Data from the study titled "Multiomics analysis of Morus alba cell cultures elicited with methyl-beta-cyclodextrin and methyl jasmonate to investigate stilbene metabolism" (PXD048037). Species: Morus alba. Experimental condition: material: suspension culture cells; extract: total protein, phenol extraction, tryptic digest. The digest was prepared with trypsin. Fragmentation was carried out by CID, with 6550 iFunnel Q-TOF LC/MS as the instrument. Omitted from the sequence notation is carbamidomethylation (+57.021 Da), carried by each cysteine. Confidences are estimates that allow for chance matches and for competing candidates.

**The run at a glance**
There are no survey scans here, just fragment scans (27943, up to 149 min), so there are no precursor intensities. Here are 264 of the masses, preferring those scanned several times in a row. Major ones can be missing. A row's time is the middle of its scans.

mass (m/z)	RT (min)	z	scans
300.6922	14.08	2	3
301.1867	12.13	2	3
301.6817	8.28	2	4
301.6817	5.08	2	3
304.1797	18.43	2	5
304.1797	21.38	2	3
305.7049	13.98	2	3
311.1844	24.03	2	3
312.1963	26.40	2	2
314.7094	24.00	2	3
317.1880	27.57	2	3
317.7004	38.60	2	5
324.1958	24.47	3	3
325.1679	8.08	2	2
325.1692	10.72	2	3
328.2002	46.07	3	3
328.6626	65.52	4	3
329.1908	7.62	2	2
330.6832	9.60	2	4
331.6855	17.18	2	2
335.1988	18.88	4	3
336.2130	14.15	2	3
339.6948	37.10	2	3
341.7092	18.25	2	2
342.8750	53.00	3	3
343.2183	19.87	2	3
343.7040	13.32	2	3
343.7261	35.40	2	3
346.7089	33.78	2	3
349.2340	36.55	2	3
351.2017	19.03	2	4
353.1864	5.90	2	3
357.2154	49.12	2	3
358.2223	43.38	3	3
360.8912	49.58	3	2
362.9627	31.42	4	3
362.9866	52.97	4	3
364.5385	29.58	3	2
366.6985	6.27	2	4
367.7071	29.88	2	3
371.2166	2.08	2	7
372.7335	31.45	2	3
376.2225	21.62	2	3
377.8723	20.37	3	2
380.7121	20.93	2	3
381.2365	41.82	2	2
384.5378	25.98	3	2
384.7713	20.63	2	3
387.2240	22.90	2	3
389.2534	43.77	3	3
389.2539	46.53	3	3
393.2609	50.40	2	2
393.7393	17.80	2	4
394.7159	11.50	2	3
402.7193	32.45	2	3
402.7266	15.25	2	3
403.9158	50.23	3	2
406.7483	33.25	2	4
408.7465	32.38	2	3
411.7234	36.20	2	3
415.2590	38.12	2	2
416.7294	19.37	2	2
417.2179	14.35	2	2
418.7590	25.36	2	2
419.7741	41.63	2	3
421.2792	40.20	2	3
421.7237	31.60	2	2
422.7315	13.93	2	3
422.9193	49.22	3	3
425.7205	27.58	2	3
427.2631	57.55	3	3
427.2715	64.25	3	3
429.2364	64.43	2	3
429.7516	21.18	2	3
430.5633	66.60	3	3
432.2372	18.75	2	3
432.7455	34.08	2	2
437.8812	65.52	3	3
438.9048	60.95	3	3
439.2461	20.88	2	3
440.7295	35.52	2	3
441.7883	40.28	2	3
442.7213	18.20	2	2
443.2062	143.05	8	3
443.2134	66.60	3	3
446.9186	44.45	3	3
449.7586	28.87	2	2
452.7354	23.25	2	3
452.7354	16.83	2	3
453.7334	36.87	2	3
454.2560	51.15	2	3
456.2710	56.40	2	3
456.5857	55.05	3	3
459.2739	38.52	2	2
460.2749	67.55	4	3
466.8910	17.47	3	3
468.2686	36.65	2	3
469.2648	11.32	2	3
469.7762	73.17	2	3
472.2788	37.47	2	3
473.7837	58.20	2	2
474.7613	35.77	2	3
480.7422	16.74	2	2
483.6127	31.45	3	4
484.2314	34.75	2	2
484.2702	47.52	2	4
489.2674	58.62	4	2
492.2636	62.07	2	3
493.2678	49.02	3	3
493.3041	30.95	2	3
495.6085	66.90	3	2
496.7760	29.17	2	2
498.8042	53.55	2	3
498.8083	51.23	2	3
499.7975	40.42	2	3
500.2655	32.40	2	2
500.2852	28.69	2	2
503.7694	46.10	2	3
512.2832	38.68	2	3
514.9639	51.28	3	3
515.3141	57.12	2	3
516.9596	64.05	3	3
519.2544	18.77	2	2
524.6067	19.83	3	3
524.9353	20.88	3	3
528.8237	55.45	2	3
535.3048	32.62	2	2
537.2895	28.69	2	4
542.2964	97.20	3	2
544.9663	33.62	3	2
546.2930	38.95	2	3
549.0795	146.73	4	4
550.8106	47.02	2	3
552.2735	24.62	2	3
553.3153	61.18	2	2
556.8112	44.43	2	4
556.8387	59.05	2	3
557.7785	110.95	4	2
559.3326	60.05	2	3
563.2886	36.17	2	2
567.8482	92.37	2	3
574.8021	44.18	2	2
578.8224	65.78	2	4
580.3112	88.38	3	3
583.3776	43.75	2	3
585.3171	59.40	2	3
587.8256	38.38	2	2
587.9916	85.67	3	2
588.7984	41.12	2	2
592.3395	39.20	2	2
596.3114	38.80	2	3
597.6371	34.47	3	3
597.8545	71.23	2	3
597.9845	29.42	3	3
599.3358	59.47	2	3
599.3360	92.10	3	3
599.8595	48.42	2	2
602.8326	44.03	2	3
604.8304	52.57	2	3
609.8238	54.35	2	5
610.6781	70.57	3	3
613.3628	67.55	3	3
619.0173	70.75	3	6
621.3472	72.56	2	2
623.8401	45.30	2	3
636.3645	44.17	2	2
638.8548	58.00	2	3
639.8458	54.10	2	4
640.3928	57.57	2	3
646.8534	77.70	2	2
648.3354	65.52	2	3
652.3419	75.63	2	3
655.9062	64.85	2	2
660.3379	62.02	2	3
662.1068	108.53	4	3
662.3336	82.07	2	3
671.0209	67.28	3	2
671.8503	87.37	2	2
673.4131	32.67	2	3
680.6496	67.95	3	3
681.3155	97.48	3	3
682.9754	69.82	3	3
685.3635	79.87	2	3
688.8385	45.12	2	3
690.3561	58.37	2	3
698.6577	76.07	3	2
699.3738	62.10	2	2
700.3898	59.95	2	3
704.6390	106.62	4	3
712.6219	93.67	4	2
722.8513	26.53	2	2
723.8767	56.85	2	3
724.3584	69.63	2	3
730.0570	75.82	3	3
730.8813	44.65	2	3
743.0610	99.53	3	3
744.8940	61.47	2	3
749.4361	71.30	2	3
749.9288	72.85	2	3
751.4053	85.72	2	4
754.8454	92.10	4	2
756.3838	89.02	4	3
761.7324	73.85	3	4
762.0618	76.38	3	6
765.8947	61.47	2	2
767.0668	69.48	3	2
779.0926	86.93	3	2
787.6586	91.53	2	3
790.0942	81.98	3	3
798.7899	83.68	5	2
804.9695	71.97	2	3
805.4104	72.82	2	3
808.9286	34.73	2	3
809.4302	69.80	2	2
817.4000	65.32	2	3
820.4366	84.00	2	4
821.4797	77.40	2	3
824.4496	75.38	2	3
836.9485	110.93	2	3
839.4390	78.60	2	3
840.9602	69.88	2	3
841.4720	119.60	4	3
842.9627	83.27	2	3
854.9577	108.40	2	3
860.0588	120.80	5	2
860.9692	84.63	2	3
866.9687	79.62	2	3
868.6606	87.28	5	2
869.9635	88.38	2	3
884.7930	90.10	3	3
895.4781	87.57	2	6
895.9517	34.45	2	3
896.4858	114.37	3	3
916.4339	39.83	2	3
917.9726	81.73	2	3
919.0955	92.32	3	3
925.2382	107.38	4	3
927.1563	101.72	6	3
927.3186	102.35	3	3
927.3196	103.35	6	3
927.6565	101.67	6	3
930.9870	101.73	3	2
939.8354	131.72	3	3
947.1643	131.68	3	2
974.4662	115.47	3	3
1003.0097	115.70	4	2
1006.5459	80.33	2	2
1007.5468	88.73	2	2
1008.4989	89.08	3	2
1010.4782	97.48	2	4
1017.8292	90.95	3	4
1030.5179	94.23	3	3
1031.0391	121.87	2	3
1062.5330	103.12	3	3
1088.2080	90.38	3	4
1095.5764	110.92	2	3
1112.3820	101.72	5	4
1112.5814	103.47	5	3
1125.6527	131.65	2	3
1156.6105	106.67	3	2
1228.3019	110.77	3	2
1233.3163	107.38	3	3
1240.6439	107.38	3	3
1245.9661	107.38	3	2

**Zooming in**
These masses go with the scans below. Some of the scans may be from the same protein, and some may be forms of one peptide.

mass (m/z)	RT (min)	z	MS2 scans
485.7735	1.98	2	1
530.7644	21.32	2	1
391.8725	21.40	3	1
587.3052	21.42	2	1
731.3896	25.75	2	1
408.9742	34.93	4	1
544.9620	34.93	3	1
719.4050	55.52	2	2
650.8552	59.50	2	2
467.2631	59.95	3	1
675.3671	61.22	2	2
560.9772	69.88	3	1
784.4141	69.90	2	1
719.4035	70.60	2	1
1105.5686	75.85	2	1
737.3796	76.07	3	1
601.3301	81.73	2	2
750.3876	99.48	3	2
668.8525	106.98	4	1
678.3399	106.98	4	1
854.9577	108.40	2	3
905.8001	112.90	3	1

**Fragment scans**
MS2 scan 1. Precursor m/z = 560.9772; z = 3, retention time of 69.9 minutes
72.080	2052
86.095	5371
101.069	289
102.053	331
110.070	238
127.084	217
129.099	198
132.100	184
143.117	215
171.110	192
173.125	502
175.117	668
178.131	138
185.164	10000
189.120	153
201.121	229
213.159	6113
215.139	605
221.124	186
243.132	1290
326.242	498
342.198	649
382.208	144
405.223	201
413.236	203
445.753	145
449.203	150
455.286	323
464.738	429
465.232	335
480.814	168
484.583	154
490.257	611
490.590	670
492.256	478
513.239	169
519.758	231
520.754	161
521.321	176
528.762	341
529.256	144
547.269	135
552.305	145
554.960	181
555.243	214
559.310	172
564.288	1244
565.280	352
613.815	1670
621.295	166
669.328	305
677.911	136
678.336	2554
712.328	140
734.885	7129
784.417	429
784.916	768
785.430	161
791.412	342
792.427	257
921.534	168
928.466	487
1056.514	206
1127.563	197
Marked peaks:
imm. V	72.080
imm. L/I	86.095
imm. Q	101.069
imm. E	102.053
imm. H	110.070
y1	175.117
a2	185.164
b2	213.159
int LE-CO	215.139
int LE	243.132
b3	326.242
int VLE	342.198
y3	405.223
int LEVA	413.236
b8(2+)	445.753
b4	455.286
y8(2+)	464.738
y13(3+)	490.257
y13(3+) M+1	490.590
y4	492.256
y9-H2O(2+)	519.758
y9(2+)	528.762
prec-H2O(3+)	554.960
y10(2+)	564.288
y11(2+)	613.815
y5	621.295
y12-H2O(2+)	669.328
y6	678.336
y13(2+)	734.885
y14(2+)	784.417
y14(2+) M+1	784.916
y7	791.412
y8	928.466
y9	1056.514
y10	1127.563
Proposed peptides:
  LVLEVAQHLGESMVR (confidence 0.99)

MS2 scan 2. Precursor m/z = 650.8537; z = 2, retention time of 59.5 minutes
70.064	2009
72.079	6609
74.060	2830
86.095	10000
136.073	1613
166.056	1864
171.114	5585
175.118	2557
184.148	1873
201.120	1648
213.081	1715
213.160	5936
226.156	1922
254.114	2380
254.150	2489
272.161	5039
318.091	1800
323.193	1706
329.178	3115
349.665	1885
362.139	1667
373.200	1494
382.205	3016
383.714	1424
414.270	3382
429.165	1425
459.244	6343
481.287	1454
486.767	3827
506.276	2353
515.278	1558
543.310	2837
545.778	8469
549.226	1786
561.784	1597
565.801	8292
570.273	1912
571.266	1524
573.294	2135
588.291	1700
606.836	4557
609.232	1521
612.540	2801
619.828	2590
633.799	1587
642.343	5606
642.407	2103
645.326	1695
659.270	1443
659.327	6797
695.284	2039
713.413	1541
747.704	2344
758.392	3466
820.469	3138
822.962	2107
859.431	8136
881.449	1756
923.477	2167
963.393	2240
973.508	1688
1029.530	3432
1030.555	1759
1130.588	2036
Marked peaks:
imm. V	72.079
imm. T	74.060
imm. L/I	86.095
b2	171.114
y1	175.118
b3-H2O	254.150
b3	272.161
b4	329.178
y3	459.244
y8(2+)	486.767
y9-H2O(2+)	506.276
y9(2+)	515.278
b6	543.310
y10(2+)	565.801
y4-H2O	570.273
y4-NH3	571.266
y4	588.291
prec-NH3(2+)	642.343
y5	659.327
b8	713.413
y6	758.392
y7	859.431
y9	1029.530
y10	1130.588
Proposed peptides:
  GLTGLTVAEHFR (confidence 0.99)

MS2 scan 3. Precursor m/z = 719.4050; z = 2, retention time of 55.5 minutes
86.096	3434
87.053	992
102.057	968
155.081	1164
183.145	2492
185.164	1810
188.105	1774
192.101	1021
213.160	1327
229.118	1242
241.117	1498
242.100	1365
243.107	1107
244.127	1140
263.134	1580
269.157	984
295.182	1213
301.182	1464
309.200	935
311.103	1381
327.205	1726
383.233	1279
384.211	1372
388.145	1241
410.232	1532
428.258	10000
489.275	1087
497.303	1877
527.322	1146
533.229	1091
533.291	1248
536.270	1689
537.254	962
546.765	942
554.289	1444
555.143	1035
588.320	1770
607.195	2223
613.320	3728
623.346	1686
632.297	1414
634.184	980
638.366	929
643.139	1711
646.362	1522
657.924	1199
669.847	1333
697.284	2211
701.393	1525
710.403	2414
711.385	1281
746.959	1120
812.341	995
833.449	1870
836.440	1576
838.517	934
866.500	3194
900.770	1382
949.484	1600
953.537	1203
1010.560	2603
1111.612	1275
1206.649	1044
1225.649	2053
Marked peaks:
imm. L/I	86.096
a2	185.164
b2	213.160
b3	327.205
b4-H2O	410.232
b4	428.258
y5	527.322
b6-H2O	554.289
y12(2+)	613.320
y6-H2O	638.366
prec-H2O(2+)	710.403
y8	866.500
y9	953.537
b10	1010.560
y11	1111.612
b12	1206.649
y12	1225.649
Proposed peptides:
  VLNTGSPIT[+27.9949]VPVGR (confidence 0.75)
  VLNTGS[+27.9949]PITVPVGR (confidence 0.15)
  anything else (confidence 0.10)

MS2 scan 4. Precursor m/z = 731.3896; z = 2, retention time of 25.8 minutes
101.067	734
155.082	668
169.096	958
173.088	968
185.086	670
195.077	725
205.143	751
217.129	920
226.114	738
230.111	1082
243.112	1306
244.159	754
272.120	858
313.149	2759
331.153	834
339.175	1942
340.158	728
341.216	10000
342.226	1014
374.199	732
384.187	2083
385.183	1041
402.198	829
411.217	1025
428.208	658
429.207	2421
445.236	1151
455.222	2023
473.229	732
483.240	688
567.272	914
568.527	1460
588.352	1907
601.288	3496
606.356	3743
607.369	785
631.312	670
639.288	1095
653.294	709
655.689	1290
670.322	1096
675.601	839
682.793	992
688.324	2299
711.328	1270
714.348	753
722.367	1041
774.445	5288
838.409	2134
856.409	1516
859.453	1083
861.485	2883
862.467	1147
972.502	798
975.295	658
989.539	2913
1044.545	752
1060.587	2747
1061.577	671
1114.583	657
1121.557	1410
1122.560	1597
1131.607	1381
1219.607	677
Marked peaks:
b2-H2O	155.082
int PA	169.096
b2	173.088
int SAA	230.111
b4-H2O	313.149
b4	331.153
y3	341.216
a5	374.199
b5-H2O	384.187
b5	402.198
a6	445.236
b6-H2O	455.222
b6	473.229
b7	601.288
y6	606.356
b8-H2O	670.322
b8	688.324
prec-H2O(2+)	722.367
y8	774.445
b10-H2O	838.409
b10	856.409
y9	861.485
y10-NH3	972.502
y10	989.539
y11	1060.587
y12-NH3	1114.583
b13	1121.557
b13 M+1	1122.560
y12	1131.607
Proposed peptides:
  ATSAAAQSPAPPAPPK (confidence 0.90)

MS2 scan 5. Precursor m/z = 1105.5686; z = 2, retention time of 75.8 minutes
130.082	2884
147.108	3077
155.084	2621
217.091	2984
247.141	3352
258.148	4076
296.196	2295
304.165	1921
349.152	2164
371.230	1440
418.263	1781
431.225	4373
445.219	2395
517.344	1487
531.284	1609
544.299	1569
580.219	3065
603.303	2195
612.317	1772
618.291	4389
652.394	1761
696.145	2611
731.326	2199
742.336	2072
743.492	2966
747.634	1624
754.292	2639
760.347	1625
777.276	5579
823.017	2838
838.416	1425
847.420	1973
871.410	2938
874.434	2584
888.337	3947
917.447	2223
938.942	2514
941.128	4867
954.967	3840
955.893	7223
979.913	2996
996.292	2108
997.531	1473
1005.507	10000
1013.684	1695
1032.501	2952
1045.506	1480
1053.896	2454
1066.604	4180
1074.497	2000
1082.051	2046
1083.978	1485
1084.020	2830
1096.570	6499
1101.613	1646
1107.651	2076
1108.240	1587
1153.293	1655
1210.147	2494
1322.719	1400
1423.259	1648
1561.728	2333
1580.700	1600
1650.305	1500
Marked peaks:
y4	418.263
b7-H2O	742.336
y7	743.492
b7	760.347
y18(2+)	1005.507
prec-H2O(2+)	1096.570
y12	1322.719
b14	1580.700
Proposed peptides:
  EAPSFVEQATEQQILVTGIK and a sodium ion in place of a proton (+21.982 Da), position not fixed by the fragments (confidence 0.40)
  anything else (confidence 0.60)

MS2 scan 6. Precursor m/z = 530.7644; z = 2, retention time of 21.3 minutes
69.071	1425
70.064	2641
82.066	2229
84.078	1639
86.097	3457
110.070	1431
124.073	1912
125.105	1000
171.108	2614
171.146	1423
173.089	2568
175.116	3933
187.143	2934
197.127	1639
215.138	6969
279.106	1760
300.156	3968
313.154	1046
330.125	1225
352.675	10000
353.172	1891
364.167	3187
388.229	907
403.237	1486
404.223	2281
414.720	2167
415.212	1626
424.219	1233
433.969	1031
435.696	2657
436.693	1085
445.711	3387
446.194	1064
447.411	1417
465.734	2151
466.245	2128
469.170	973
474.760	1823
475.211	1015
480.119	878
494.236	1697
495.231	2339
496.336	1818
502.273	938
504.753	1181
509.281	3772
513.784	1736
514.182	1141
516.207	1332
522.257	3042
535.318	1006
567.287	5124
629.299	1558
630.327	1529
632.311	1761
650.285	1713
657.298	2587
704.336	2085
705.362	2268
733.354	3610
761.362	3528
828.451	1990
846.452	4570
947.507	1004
Marked peaks:
imm. L/I	86.097
imm. H	110.070
y1	175.116
b3	300.156
y6(2+)	352.675
y4	404.223
y8(2+)	445.711
b5	494.236
prec-NH3(2+)	522.257
y5	567.287
a6	629.299
b6	657.298
y6	704.336
y7	761.362
Proposed peptides:
  LGEGHYGTAR (confidence 0.99)

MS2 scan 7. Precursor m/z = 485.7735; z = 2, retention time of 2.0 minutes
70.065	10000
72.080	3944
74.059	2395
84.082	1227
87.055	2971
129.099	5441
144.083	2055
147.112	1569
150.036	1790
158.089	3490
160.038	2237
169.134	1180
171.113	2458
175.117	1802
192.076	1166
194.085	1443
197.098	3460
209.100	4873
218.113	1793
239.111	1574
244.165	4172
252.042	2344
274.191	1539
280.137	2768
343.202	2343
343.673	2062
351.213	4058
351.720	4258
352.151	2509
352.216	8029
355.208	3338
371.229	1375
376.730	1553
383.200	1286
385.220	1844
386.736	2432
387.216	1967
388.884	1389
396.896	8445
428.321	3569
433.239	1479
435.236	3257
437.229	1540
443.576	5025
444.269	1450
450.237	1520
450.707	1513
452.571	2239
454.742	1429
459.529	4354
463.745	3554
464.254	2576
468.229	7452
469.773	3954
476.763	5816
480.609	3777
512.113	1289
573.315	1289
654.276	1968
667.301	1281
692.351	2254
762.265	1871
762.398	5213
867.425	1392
Marked peaks: nothing assigned
Proposed peptides: no reliable match

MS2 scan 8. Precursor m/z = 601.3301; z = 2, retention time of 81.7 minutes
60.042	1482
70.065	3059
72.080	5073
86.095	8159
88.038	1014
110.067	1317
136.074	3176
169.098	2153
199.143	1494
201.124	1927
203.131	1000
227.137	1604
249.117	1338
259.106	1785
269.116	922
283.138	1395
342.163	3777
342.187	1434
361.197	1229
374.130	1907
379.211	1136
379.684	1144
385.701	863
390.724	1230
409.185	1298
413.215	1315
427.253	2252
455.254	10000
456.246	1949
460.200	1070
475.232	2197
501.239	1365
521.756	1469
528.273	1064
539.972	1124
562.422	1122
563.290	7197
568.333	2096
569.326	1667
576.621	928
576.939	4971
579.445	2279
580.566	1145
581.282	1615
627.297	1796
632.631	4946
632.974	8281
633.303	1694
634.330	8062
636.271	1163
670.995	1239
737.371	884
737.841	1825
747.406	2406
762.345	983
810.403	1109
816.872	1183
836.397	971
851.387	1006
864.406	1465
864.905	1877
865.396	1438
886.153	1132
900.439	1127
Marked peaks:
imm. P	70.065
imm. V	72.080
imm. L/I	86.095
imm. D	88.038
imm. Y	136.074
a2	199.143
b2	227.137
b3	342.163
a4	427.253
b4	455.254
y4	563.290
b5	568.333
y5	634.330
y6	747.406
Proposed peptides:
  [+27.9949]-VVDLLAPYQR (confidence 0.85)
  anything else (confidence 0.15)

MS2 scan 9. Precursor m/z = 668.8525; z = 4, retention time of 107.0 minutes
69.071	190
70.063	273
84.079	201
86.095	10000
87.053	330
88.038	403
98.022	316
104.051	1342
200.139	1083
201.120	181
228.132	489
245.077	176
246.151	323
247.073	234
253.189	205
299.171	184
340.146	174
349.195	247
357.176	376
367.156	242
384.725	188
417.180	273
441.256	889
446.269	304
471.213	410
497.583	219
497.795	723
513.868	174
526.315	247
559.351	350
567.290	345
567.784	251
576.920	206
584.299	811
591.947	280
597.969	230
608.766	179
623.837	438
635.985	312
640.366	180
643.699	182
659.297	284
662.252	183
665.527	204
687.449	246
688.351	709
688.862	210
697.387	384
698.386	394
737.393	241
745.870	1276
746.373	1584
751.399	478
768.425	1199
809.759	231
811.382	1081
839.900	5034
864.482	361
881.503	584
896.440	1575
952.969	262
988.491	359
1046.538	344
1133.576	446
Marked peaks:
imm. L/I	86.095
imm. D	88.038
imm. M	104.051
a2	200.139
b2	228.132
int DE	245.077
y2	246.151
int MD	247.073
int LQD	357.176
int LGMD	417.180
y4	446.269
b4	471.213
y13(3+)	497.583
y5	559.351
y10(2+)	567.290
b5	584.299
y16(3+)	597.969
y11(2+)	623.837
y6	687.449
y12(2+)	688.351
b6	697.387
y13(2+)	745.870
y13(2+) M+1	746.373
b7-NH3	751.399
b7	768.425
y14(2+)	811.382
y15(2+)	839.900
b8-NH3	864.482
b8	881.503
y16(2+)	896.440
y17(2+)	952.969
y18(2+)	988.491
y9	1046.538
y10	1133.576
Proposed peptides:
  NLQDIIAILGMDELSEDDKLTVAR (confidence 0.99)

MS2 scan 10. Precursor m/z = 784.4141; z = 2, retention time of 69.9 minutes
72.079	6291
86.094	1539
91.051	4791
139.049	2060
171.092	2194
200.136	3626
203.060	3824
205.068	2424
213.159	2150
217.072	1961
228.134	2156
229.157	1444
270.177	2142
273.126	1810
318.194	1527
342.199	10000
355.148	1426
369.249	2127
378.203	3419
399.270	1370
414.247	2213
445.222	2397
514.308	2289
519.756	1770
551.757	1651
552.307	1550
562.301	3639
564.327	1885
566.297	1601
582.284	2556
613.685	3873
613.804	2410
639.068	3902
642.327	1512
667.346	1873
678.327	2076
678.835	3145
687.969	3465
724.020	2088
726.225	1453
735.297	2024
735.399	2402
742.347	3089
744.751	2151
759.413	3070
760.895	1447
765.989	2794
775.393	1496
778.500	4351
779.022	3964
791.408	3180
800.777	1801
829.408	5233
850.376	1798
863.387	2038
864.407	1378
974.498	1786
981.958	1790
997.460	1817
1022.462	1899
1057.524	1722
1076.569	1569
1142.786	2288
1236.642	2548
Marked peaks: nothing assigned
Proposed peptides: no peptide assigned

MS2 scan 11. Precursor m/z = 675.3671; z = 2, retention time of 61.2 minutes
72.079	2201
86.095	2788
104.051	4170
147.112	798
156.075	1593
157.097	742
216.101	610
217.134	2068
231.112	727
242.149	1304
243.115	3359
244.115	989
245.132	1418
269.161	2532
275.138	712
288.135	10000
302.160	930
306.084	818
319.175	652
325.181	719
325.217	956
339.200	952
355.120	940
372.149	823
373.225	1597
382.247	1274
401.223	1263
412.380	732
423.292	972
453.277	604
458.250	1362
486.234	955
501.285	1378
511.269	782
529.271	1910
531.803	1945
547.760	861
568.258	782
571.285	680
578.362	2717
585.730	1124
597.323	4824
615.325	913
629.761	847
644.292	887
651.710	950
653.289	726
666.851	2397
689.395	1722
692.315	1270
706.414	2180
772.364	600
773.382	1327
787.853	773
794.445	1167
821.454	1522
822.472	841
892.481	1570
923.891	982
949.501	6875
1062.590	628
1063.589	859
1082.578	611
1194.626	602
Marked peaks:
imm. V	72.079
imm. L/I	86.095
imm. M	104.051
y1	156.075
b2	157.097
int LGA	242.149
int ML	245.132
y2	269.161
b3	288.135
int GADQ	372.149
a4	373.225
y3	382.247
b4	401.223
int PVIL	423.292
b5	458.250
a6	501.285
b6-H2O	511.269
b6	529.271
y10(2+)	531.803
y5	578.362
y11(2+)	597.323
prec-NH3(2+)	666.851
y6-NH3	689.395
y6	706.414
b8	772.364
y7	821.454
y8	892.481
y9	949.501
y10	1062.590
Proposed peptides:
  GVMLGADQPVILH (confidence 0.99)

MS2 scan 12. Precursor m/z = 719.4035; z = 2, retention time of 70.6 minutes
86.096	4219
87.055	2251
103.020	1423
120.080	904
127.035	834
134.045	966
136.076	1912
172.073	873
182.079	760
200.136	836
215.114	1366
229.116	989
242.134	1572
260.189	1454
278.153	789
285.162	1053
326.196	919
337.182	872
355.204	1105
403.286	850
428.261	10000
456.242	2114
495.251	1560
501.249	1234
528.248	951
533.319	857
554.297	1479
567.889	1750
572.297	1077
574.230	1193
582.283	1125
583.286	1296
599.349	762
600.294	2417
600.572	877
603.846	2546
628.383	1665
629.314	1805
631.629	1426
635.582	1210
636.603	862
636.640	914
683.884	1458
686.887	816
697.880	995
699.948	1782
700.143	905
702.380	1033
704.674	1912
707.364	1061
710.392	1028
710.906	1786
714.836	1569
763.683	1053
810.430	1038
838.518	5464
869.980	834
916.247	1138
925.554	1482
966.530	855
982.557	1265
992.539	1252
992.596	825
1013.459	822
Marked peaks:
imm. L/I	86.096
imm. N	87.055
y2-NH3	215.114
b3-H2O	337.182
b3	355.204
y4	428.261
b4	456.242
b5-H2O	495.251
b6-H2O	582.283
b6	600.294
y6	628.383
prec-H2O(2+)	710.392
prec-NH3(2+)	710.906
b8	810.430
y8	838.518
y9	925.554
y10	982.557
b10-H2O	992.539
Proposed peptides:
  [+27.9949]-VLNTGSPITVPVGR (confidence 0.40)
  anything else (confidence 0.60)

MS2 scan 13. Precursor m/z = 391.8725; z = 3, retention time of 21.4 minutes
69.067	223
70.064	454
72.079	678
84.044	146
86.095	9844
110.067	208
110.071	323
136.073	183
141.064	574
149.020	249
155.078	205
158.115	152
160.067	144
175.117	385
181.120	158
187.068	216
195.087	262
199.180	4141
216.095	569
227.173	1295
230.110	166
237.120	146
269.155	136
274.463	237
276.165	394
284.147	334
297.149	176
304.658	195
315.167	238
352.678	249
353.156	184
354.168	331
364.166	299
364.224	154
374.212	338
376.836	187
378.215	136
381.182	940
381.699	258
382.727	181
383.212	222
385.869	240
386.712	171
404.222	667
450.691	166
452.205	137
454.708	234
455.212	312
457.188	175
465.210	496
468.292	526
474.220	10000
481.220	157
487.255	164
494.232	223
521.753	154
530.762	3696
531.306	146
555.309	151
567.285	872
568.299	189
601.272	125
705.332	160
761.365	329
Relative to scan 6, the neutral mass is about 113.08 Da heavier. The peaks in common include that scan's y1, y4, y5, y6(2+) and y7.
Marked peaks:
imm. E-H2O	84.044
imm. L/I	86.095
imm. H	110.071
imm. Y	136.073
y1	175.117
int GH	195.087
a2	199.180
b2	227.173
int GTA	230.110
y5(2+)	284.147
y6(2+)	352.678
y7(2+)	381.182
prec-H2O(3+)	385.869
y4	404.222
y9-H2O(2+)	465.210
y9(2+)	474.220
y10-H2O(2+)	521.753
y10(2+)	530.762
y5	567.285
y7	761.365
Proposed peptides:
  ILGEGHYGTAR (confidence 0.99)

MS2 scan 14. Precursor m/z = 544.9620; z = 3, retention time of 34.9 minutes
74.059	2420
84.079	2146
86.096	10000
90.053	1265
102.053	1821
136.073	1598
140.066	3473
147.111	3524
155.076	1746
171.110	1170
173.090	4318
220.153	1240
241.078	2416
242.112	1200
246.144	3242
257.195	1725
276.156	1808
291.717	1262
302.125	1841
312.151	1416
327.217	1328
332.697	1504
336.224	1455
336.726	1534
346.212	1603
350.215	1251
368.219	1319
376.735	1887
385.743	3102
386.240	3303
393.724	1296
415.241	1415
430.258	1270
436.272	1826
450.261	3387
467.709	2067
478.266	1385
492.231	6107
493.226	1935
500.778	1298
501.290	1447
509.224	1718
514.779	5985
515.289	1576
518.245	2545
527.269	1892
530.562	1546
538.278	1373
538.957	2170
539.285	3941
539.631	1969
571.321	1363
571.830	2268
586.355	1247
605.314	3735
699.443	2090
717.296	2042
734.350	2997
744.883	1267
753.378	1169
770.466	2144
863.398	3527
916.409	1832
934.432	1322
Marked peaks:
y1(2+)	74.059
imm. K-NH3	84.079
imm. L/I	86.096
imm. E	102.053
y1	147.111
int TA	173.090
b2	257.195
y2	276.156
b7-H2O(2+)	376.735
b7(2+)	385.743
b8(2+)	450.261
y4	492.231
b9(2+)	514.779
y9(2+)	518.245
prec-H2O(3+)	538.957
prec-NH3(3+)	539.285
b10(2+)	571.321
y5	605.314
b6	699.443
y6	734.350
b7	770.466
y7	863.398
y8-H2O	916.409
y8	934.432
Proposed peptides:
  KKLDLTAEELSEEK (confidence 0.99)

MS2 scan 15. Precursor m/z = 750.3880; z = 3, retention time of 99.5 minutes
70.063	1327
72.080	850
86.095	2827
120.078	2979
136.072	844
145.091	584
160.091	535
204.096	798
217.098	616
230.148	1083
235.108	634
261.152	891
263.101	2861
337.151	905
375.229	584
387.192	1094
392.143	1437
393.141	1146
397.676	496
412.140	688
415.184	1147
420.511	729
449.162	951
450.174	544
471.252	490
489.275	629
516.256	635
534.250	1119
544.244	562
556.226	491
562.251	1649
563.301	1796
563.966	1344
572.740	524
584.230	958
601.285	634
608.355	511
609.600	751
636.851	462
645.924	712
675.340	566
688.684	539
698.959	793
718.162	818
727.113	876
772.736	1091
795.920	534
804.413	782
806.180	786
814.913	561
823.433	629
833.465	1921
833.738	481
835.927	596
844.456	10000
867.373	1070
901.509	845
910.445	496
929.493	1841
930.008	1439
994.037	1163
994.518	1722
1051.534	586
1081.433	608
Marked peaks:
imm. P	70.063
imm. V	72.080
imm. L/I	86.095
imm. F	120.078
a2	235.108
b2	263.101
y3	375.229
b3	392.143
b4	449.162
y4	489.275
a5	534.250
b5-H2O	544.244
b5	562.251
y14(2+)	795.920
y15-NH3(2+)	835.927
y15(2+)	844.456
y17(2+)	929.493
y18(2+)	994.037
y19(2+)	1051.534
Proposed peptides:
  FDEGLPPILTALEVQDNSIR, carrying a sodium ion in place of a proton (+21.982 Da) at an undetermined site (confidence 0.40)
  anything else (confidence 0.60)

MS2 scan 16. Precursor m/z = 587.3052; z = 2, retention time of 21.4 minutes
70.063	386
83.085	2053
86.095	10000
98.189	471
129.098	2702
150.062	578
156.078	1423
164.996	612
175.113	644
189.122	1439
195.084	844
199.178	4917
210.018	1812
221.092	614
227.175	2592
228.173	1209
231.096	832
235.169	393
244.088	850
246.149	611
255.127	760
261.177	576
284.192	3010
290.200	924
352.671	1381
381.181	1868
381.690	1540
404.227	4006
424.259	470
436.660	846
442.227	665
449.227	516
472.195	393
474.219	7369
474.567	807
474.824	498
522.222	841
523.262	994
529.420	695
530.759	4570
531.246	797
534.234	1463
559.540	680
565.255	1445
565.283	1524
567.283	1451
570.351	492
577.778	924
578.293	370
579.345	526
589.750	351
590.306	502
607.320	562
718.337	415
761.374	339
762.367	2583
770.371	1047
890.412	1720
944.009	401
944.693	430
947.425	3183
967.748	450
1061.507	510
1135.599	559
The same neutral mass as scan 13, in a different charge state and at about the same time. Shared peaks include that scan's b2, y4, y5, y6(2+), y7, y7(2+), y9(2+) and y10(2+).
Marked peaks:
imm. L/I	86.095
int GH	195.084
a2	199.178
int YG	221.092
b2	227.175
b3	284.192
y6(2+)	352.671
y7(2+)	381.181
y4	404.227
y9(2+)	474.219
y10(2+)	530.759
y5	567.283
prec-H2O(2+)	578.293
b6	607.320
y7	761.374
b7	770.371
y8	890.412
y9	947.425
Proposed peptides:
  ILGEGHYGTAR (confidence 0.99)

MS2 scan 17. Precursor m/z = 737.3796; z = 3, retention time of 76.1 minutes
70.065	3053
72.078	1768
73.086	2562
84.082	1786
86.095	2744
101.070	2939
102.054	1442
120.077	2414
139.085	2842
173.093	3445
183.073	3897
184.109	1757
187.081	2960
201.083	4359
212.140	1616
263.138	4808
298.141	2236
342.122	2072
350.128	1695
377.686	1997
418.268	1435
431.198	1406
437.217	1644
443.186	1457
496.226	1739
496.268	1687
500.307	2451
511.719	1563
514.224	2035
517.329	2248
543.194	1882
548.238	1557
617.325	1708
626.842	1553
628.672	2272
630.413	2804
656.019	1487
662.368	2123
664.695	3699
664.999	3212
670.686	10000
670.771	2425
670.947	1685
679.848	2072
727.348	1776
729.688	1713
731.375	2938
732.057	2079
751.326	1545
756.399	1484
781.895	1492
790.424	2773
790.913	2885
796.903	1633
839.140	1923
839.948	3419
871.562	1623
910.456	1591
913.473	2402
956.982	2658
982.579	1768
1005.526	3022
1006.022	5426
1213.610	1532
Marked peaks:
imm. P	70.065
imm. V	72.078
imm. K-NH3	84.082
imm. L/I	86.095
imm. Q	101.070
a1	102.054
imm. F	120.077
a2	173.093
b2-H2O	183.073
b2	201.083
b3	298.141
y4	418.268
y9(2+)	500.307
b5-H2O	514.224
y5	517.329
y6	630.413
y18(3+)	670.686
prec-H2O(3+)	731.375
y14-NH3(2+)	781.895
y14(2+)	790.424
y15(2+)	839.948
y8	871.562
y16(2+)	913.473
y17(2+)	956.982
y9-NH3	982.579
y18(2+)	1005.526
y18(2+) M+1	1006.022
Proposed peptides:
  EAPSFVEQATEQQILVTGIK, carrying a sodium ion in place of a proton (+21.982 Da) at an undetermined site (confidence 0.90)

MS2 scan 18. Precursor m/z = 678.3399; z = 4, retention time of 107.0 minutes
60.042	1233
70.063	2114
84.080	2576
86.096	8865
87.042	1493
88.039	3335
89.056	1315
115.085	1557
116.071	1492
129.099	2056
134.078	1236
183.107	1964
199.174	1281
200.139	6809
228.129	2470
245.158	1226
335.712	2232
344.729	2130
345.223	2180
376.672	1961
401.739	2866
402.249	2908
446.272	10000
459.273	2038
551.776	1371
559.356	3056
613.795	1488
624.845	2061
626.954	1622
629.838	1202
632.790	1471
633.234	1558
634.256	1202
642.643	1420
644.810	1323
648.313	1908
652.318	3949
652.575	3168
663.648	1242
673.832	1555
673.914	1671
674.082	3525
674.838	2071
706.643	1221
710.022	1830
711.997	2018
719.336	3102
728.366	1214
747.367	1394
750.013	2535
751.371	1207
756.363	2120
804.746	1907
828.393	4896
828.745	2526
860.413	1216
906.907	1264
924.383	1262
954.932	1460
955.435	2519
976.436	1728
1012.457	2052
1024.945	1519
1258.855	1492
Marked peaks:
imm. K-NH3	84.080
imm. L/I	86.096
imm. D	88.039
a2	200.139
b2	228.129
y6-NH3(2+)	335.712
y3	345.223
y7(2+)	401.739
y4	446.272
y5	559.356
y17(3+)	648.313
prec-H2O(4+)	673.832
prec-NH3(4+)	674.082
y20(3+)	747.367
y22(3+)	828.393
y16-NH3(2+)	906.907
y8	955.435
Proposed peptides:
  NLQDIIAILGMDELSEDDKLTVAR with a calcium ion in place of two protons (+37.947 Da); the site is not settled (confidence 0.25)
  anything else (confidence 0.75)

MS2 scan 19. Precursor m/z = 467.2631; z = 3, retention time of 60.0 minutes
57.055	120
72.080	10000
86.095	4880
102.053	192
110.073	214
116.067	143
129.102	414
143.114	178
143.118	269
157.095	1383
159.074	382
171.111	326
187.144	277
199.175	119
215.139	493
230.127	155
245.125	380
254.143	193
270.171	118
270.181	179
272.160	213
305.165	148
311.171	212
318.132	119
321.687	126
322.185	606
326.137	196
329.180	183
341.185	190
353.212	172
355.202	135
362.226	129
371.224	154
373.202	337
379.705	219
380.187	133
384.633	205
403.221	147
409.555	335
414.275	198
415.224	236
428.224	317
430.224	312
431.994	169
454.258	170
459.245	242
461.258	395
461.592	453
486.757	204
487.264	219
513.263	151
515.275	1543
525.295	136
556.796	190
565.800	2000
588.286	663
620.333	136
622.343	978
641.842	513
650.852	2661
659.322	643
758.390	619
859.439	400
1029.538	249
Relative to scan 2, this peptide measures about 99.07 Da heavier. Recurring here: scan 2's y3, y4, y5, y6, y7, y9, y9(2+) and y10(2+). Shifted by that mass: that scan's b2 to 270.181 (b3 here).
Marked peaks:
imm. V	72.080
imm. L/I	86.095
imm. H	110.073
a2	129.102
int GL-CO	143.118
b2	157.095
int GL	171.111
int LT-CO	187.144
int LT	215.139
y3(2+)	230.127
b3	270.181
int GLT	272.160
y2	322.185
int GLTG	329.180
b4-H2O	353.212
b4	371.224
y6(2+)	379.705
y7(2+)	430.224
y3	459.245
prec-H2O(3+)	461.258
prec-H2O(3+) M+1	461.592
y9(2+)	515.275
y10-H2O(2+)	556.796
y10(2+)	565.800
y4	588.286
y11(2+)	622.343
y12-H2O(2+)	641.842
y12(2+)	650.852
y5	659.322
y6	758.390
y7	859.439
y9	1029.538
Proposed peptides:
  VGLTGLTVAEHFR (confidence 0.99)

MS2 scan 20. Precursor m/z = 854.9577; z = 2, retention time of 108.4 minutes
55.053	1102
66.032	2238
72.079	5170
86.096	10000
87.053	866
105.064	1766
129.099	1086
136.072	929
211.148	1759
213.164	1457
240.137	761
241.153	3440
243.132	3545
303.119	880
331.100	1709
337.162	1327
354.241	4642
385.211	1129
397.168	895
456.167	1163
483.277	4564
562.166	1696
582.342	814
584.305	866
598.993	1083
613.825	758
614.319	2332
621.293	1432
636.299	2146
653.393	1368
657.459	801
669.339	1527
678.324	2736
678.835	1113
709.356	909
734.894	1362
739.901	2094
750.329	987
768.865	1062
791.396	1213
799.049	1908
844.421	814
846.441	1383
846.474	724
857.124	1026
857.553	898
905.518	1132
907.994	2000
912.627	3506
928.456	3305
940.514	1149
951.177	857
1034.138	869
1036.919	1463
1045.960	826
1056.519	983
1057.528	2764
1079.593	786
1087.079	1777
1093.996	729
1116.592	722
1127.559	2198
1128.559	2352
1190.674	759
Against scan 1, this peptide measures about 27.99 Da heavier. Shared peaks include scan 1's y5, y6, y7, y8, y9, y10, y11(2+) and y13(2+). Moved by the same mass: that scan's b2 to 241.153, b3 to 354.241, b4 to 483.277.
Marked peaks:
imm. V	72.079
imm. L/I	86.096
a2	213.164
b2	241.153
int LE	243.132
int AQH	337.162
b3	354.241
b4	483.277
b5	582.342
y11(2+)	613.825
y5	621.293
b6	653.393
y12-H2O(2+)	669.339
y6	678.324
b13-H2O(2+)	709.356
y13(2+)	734.894
y7	791.396
prec-NH3(2+)	846.441
y8	928.456
y9	1056.519
y10	1127.559
y10 M+1	1128.559
Proposed peptides:
  [+27.9949]-LVLEVAQHLGESMVR (confidence 0.90)

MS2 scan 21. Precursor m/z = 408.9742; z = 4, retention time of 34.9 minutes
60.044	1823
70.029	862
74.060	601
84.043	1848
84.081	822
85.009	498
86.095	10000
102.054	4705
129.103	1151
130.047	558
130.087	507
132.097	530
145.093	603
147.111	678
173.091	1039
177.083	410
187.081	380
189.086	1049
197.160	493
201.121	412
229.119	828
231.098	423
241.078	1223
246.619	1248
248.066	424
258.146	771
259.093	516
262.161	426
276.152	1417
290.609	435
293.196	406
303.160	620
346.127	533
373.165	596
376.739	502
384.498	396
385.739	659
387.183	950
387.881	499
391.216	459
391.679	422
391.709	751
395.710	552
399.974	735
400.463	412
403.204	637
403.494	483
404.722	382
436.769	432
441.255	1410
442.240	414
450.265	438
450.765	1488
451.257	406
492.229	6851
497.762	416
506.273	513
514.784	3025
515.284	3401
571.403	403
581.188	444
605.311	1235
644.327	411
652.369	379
The same neutral mass as scan 14, at another charge and at about the same time. Recurring here: that scan's b7(2+), b8(2+), b9(2+), y1, y1(2+), y2, y4 and y5.
Marked peaks:
imm. S	60.044
y1(2+)	74.060
imm. E-H2O	84.043
imm. K-NH3	84.081
imm. L/I	86.095
imm. E	102.054
b2(2+)	129.103
y1-NH3	130.087
y1	147.111
int TA	173.091
int LD	229.119
int EE-CO	231.098
y4(2+)	246.619
y2-H2O	258.146
int EE	259.093
y2	276.152
y5(2+)	303.160
b7-H2O(2+)	376.739
b7(2+)	385.739
y3-H2O	387.183
prec-NH3(4+)	404.722
b8-H2O(2+)	441.255
b8(2+)	450.265
y4	492.229
b9-NH3(2+)	506.273
b9(2+)	514.784
b9(2+) M+1	515.284
y5	605.311
Proposed peptides:
  KKLDLTAEELSEEK (confidence 0.99)

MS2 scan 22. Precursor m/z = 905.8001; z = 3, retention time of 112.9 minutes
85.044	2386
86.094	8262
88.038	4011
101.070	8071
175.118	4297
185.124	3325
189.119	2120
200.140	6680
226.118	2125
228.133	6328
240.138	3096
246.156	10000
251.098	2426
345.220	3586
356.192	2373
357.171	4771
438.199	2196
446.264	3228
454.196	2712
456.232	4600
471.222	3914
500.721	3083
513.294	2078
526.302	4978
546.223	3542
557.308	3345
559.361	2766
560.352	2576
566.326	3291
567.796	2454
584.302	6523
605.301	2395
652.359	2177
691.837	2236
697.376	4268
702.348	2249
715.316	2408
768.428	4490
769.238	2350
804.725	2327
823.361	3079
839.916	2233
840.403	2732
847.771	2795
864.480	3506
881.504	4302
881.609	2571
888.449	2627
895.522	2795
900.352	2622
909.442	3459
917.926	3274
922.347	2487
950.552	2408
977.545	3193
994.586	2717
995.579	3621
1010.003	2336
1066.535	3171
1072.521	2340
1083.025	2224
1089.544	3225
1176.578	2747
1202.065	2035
Compared with scan 9, the neutral mass is about 43.00 Da heavier. Recurring here: scan 9's b4, b5, b6, b7, b8, y2, y4 and y5. Moved by the same mass, divided by the ion's charge: scan 9's y9 to 1089.544, y10 to 1176.578, y16(2+) to 917.926, y18(2+) to 1010.003.
Marked peaks:
imm. L/I	86.094
imm. D	88.038
imm. Q	101.070
y1	175.118
a2	200.140
b2	228.133
y2	246.156
y3	345.220
b3	356.192
y4	446.264
b4-NH3	454.196
b4	471.222
y5	559.361
b5	584.302
b6	697.376
b7	768.428
b8-NH3	864.480
b8	881.504
y16-NH3(2+)	909.442
y16(2+)	917.926
b9-NH3	977.545
b9	994.586
y18(2+)	1010.003
y19(2+)	1066.535
y9-NH3	1072.521
y9	1089.544
y10	1176.578
Proposed peptides:
  NLQDIIAILGMDELSEDDK[+43.0058]LTVAR (confidence 0.90)

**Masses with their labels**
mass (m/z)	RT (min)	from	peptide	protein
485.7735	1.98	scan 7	unlabelled	-
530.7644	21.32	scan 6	LGEGHYGTAR	ATP synthase subunit beta (W9R2H6)
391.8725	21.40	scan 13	ILGEGHYGTAR	ATP synthase subunit beta (W9R2H6)
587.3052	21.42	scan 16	ILGEGHYGTAR	ATP synthase subunit beta (W9R2H6)
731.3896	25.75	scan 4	ATSAAAQSPAPPAPPK	ATP synthase subunit beta (W9R2H6)
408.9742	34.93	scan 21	KKLDLTAEELSEEK	Malate dehydrogenase (W9RPQ1)
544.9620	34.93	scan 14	KKLDLTAEELSEEK	Malate dehydrogenase (W9RPQ1)
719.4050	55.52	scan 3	VLNTGSPIT[+27.9949]VPVGR (site uncertain)	ATP synthase subunit beta (W9R2H6)
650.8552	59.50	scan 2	GLTGLTVAEHFR	ATP synthase subunit beta (W9R2H6)
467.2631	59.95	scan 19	VGLTGLTVAEHFR	ATP synthase subunit beta (W9R2H6)
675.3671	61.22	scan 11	GVMLGADQPVILH	Malate dehydrogenase (W9RPQ1)
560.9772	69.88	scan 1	LVLEVAQHLGESMVR	ATP synthase subunit beta (W9R2H6)
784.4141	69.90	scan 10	unlabelled	-
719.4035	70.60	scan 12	[+27.9949]-VLNTGSPITVPVGR (only a guess)	ATP synthase subunit beta (W9R2H6), if the peptide is right
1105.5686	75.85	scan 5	EAPSFVEQATEQQILVTGIK and a sodium ion in place of a proton (+21.982 Da), position not fixed by the fragments (only a guess)	ATP synthase subunit beta (W9R2H6), if the peptide is right
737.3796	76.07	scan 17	EAPSFVEQATEQQILVTGIK + a sodium ion in place of a proton (+21.982 Da) (site open)	ATP synthase subunit beta (W9R2H6)
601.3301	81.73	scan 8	[+27.9949]-VVDLLAPYQR	ATP synthase subunit beta (W9R2H6)
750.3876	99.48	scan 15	FDEGLPPILTALEVQDNSIR plus a sodium ion in place of a proton (+21.982 Da), site not determined (only a guess)	ATP synthase subunit beta (W9R2H6), if the peptide is right
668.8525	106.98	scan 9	NLQDIIAILGMDELSEDDKLTVAR	ATP synthase subunit beta (W9R2H6)
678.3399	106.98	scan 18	NLQDIIAILGMDELSEDDKLTVAR and a calcium ion in place of two protons (+37.947 Da), position not fixed by the fragments (only a guess)	ATP synthase subunit beta (W9R2H6), if the peptide is right
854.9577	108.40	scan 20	[+27.9949]-LVLEVAQHLGESMVR	ATP synthase subunit beta (W9R2H6)
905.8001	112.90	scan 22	NLQDIIAILGMDELSEDDK[+43.0058]LTVAR	ATP synthase subunit beta (W9R2H6)

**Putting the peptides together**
- Scans 1, 2, 3, 4, 6, 8, 9, 13, 16, 17, 19, 20 and 22: 10 peptides of ATP synthase subunit beta (L484_025862, W9R2H6, Morus notabilis). These scans cover residues 51-66, 119-133, 149-162, 193-222, 308-320, 438-448 and 459-482 of its 555 residues. Scans 5, 12, 15 and 18 may belong here too.
- Scans 11, 14 and 21: 2 peptides of Malate dehydrogenase (L484_021433, W9RPQ1, Morus notabilis). These scans cover residues 29-41 and 312-325 of its 333 residues.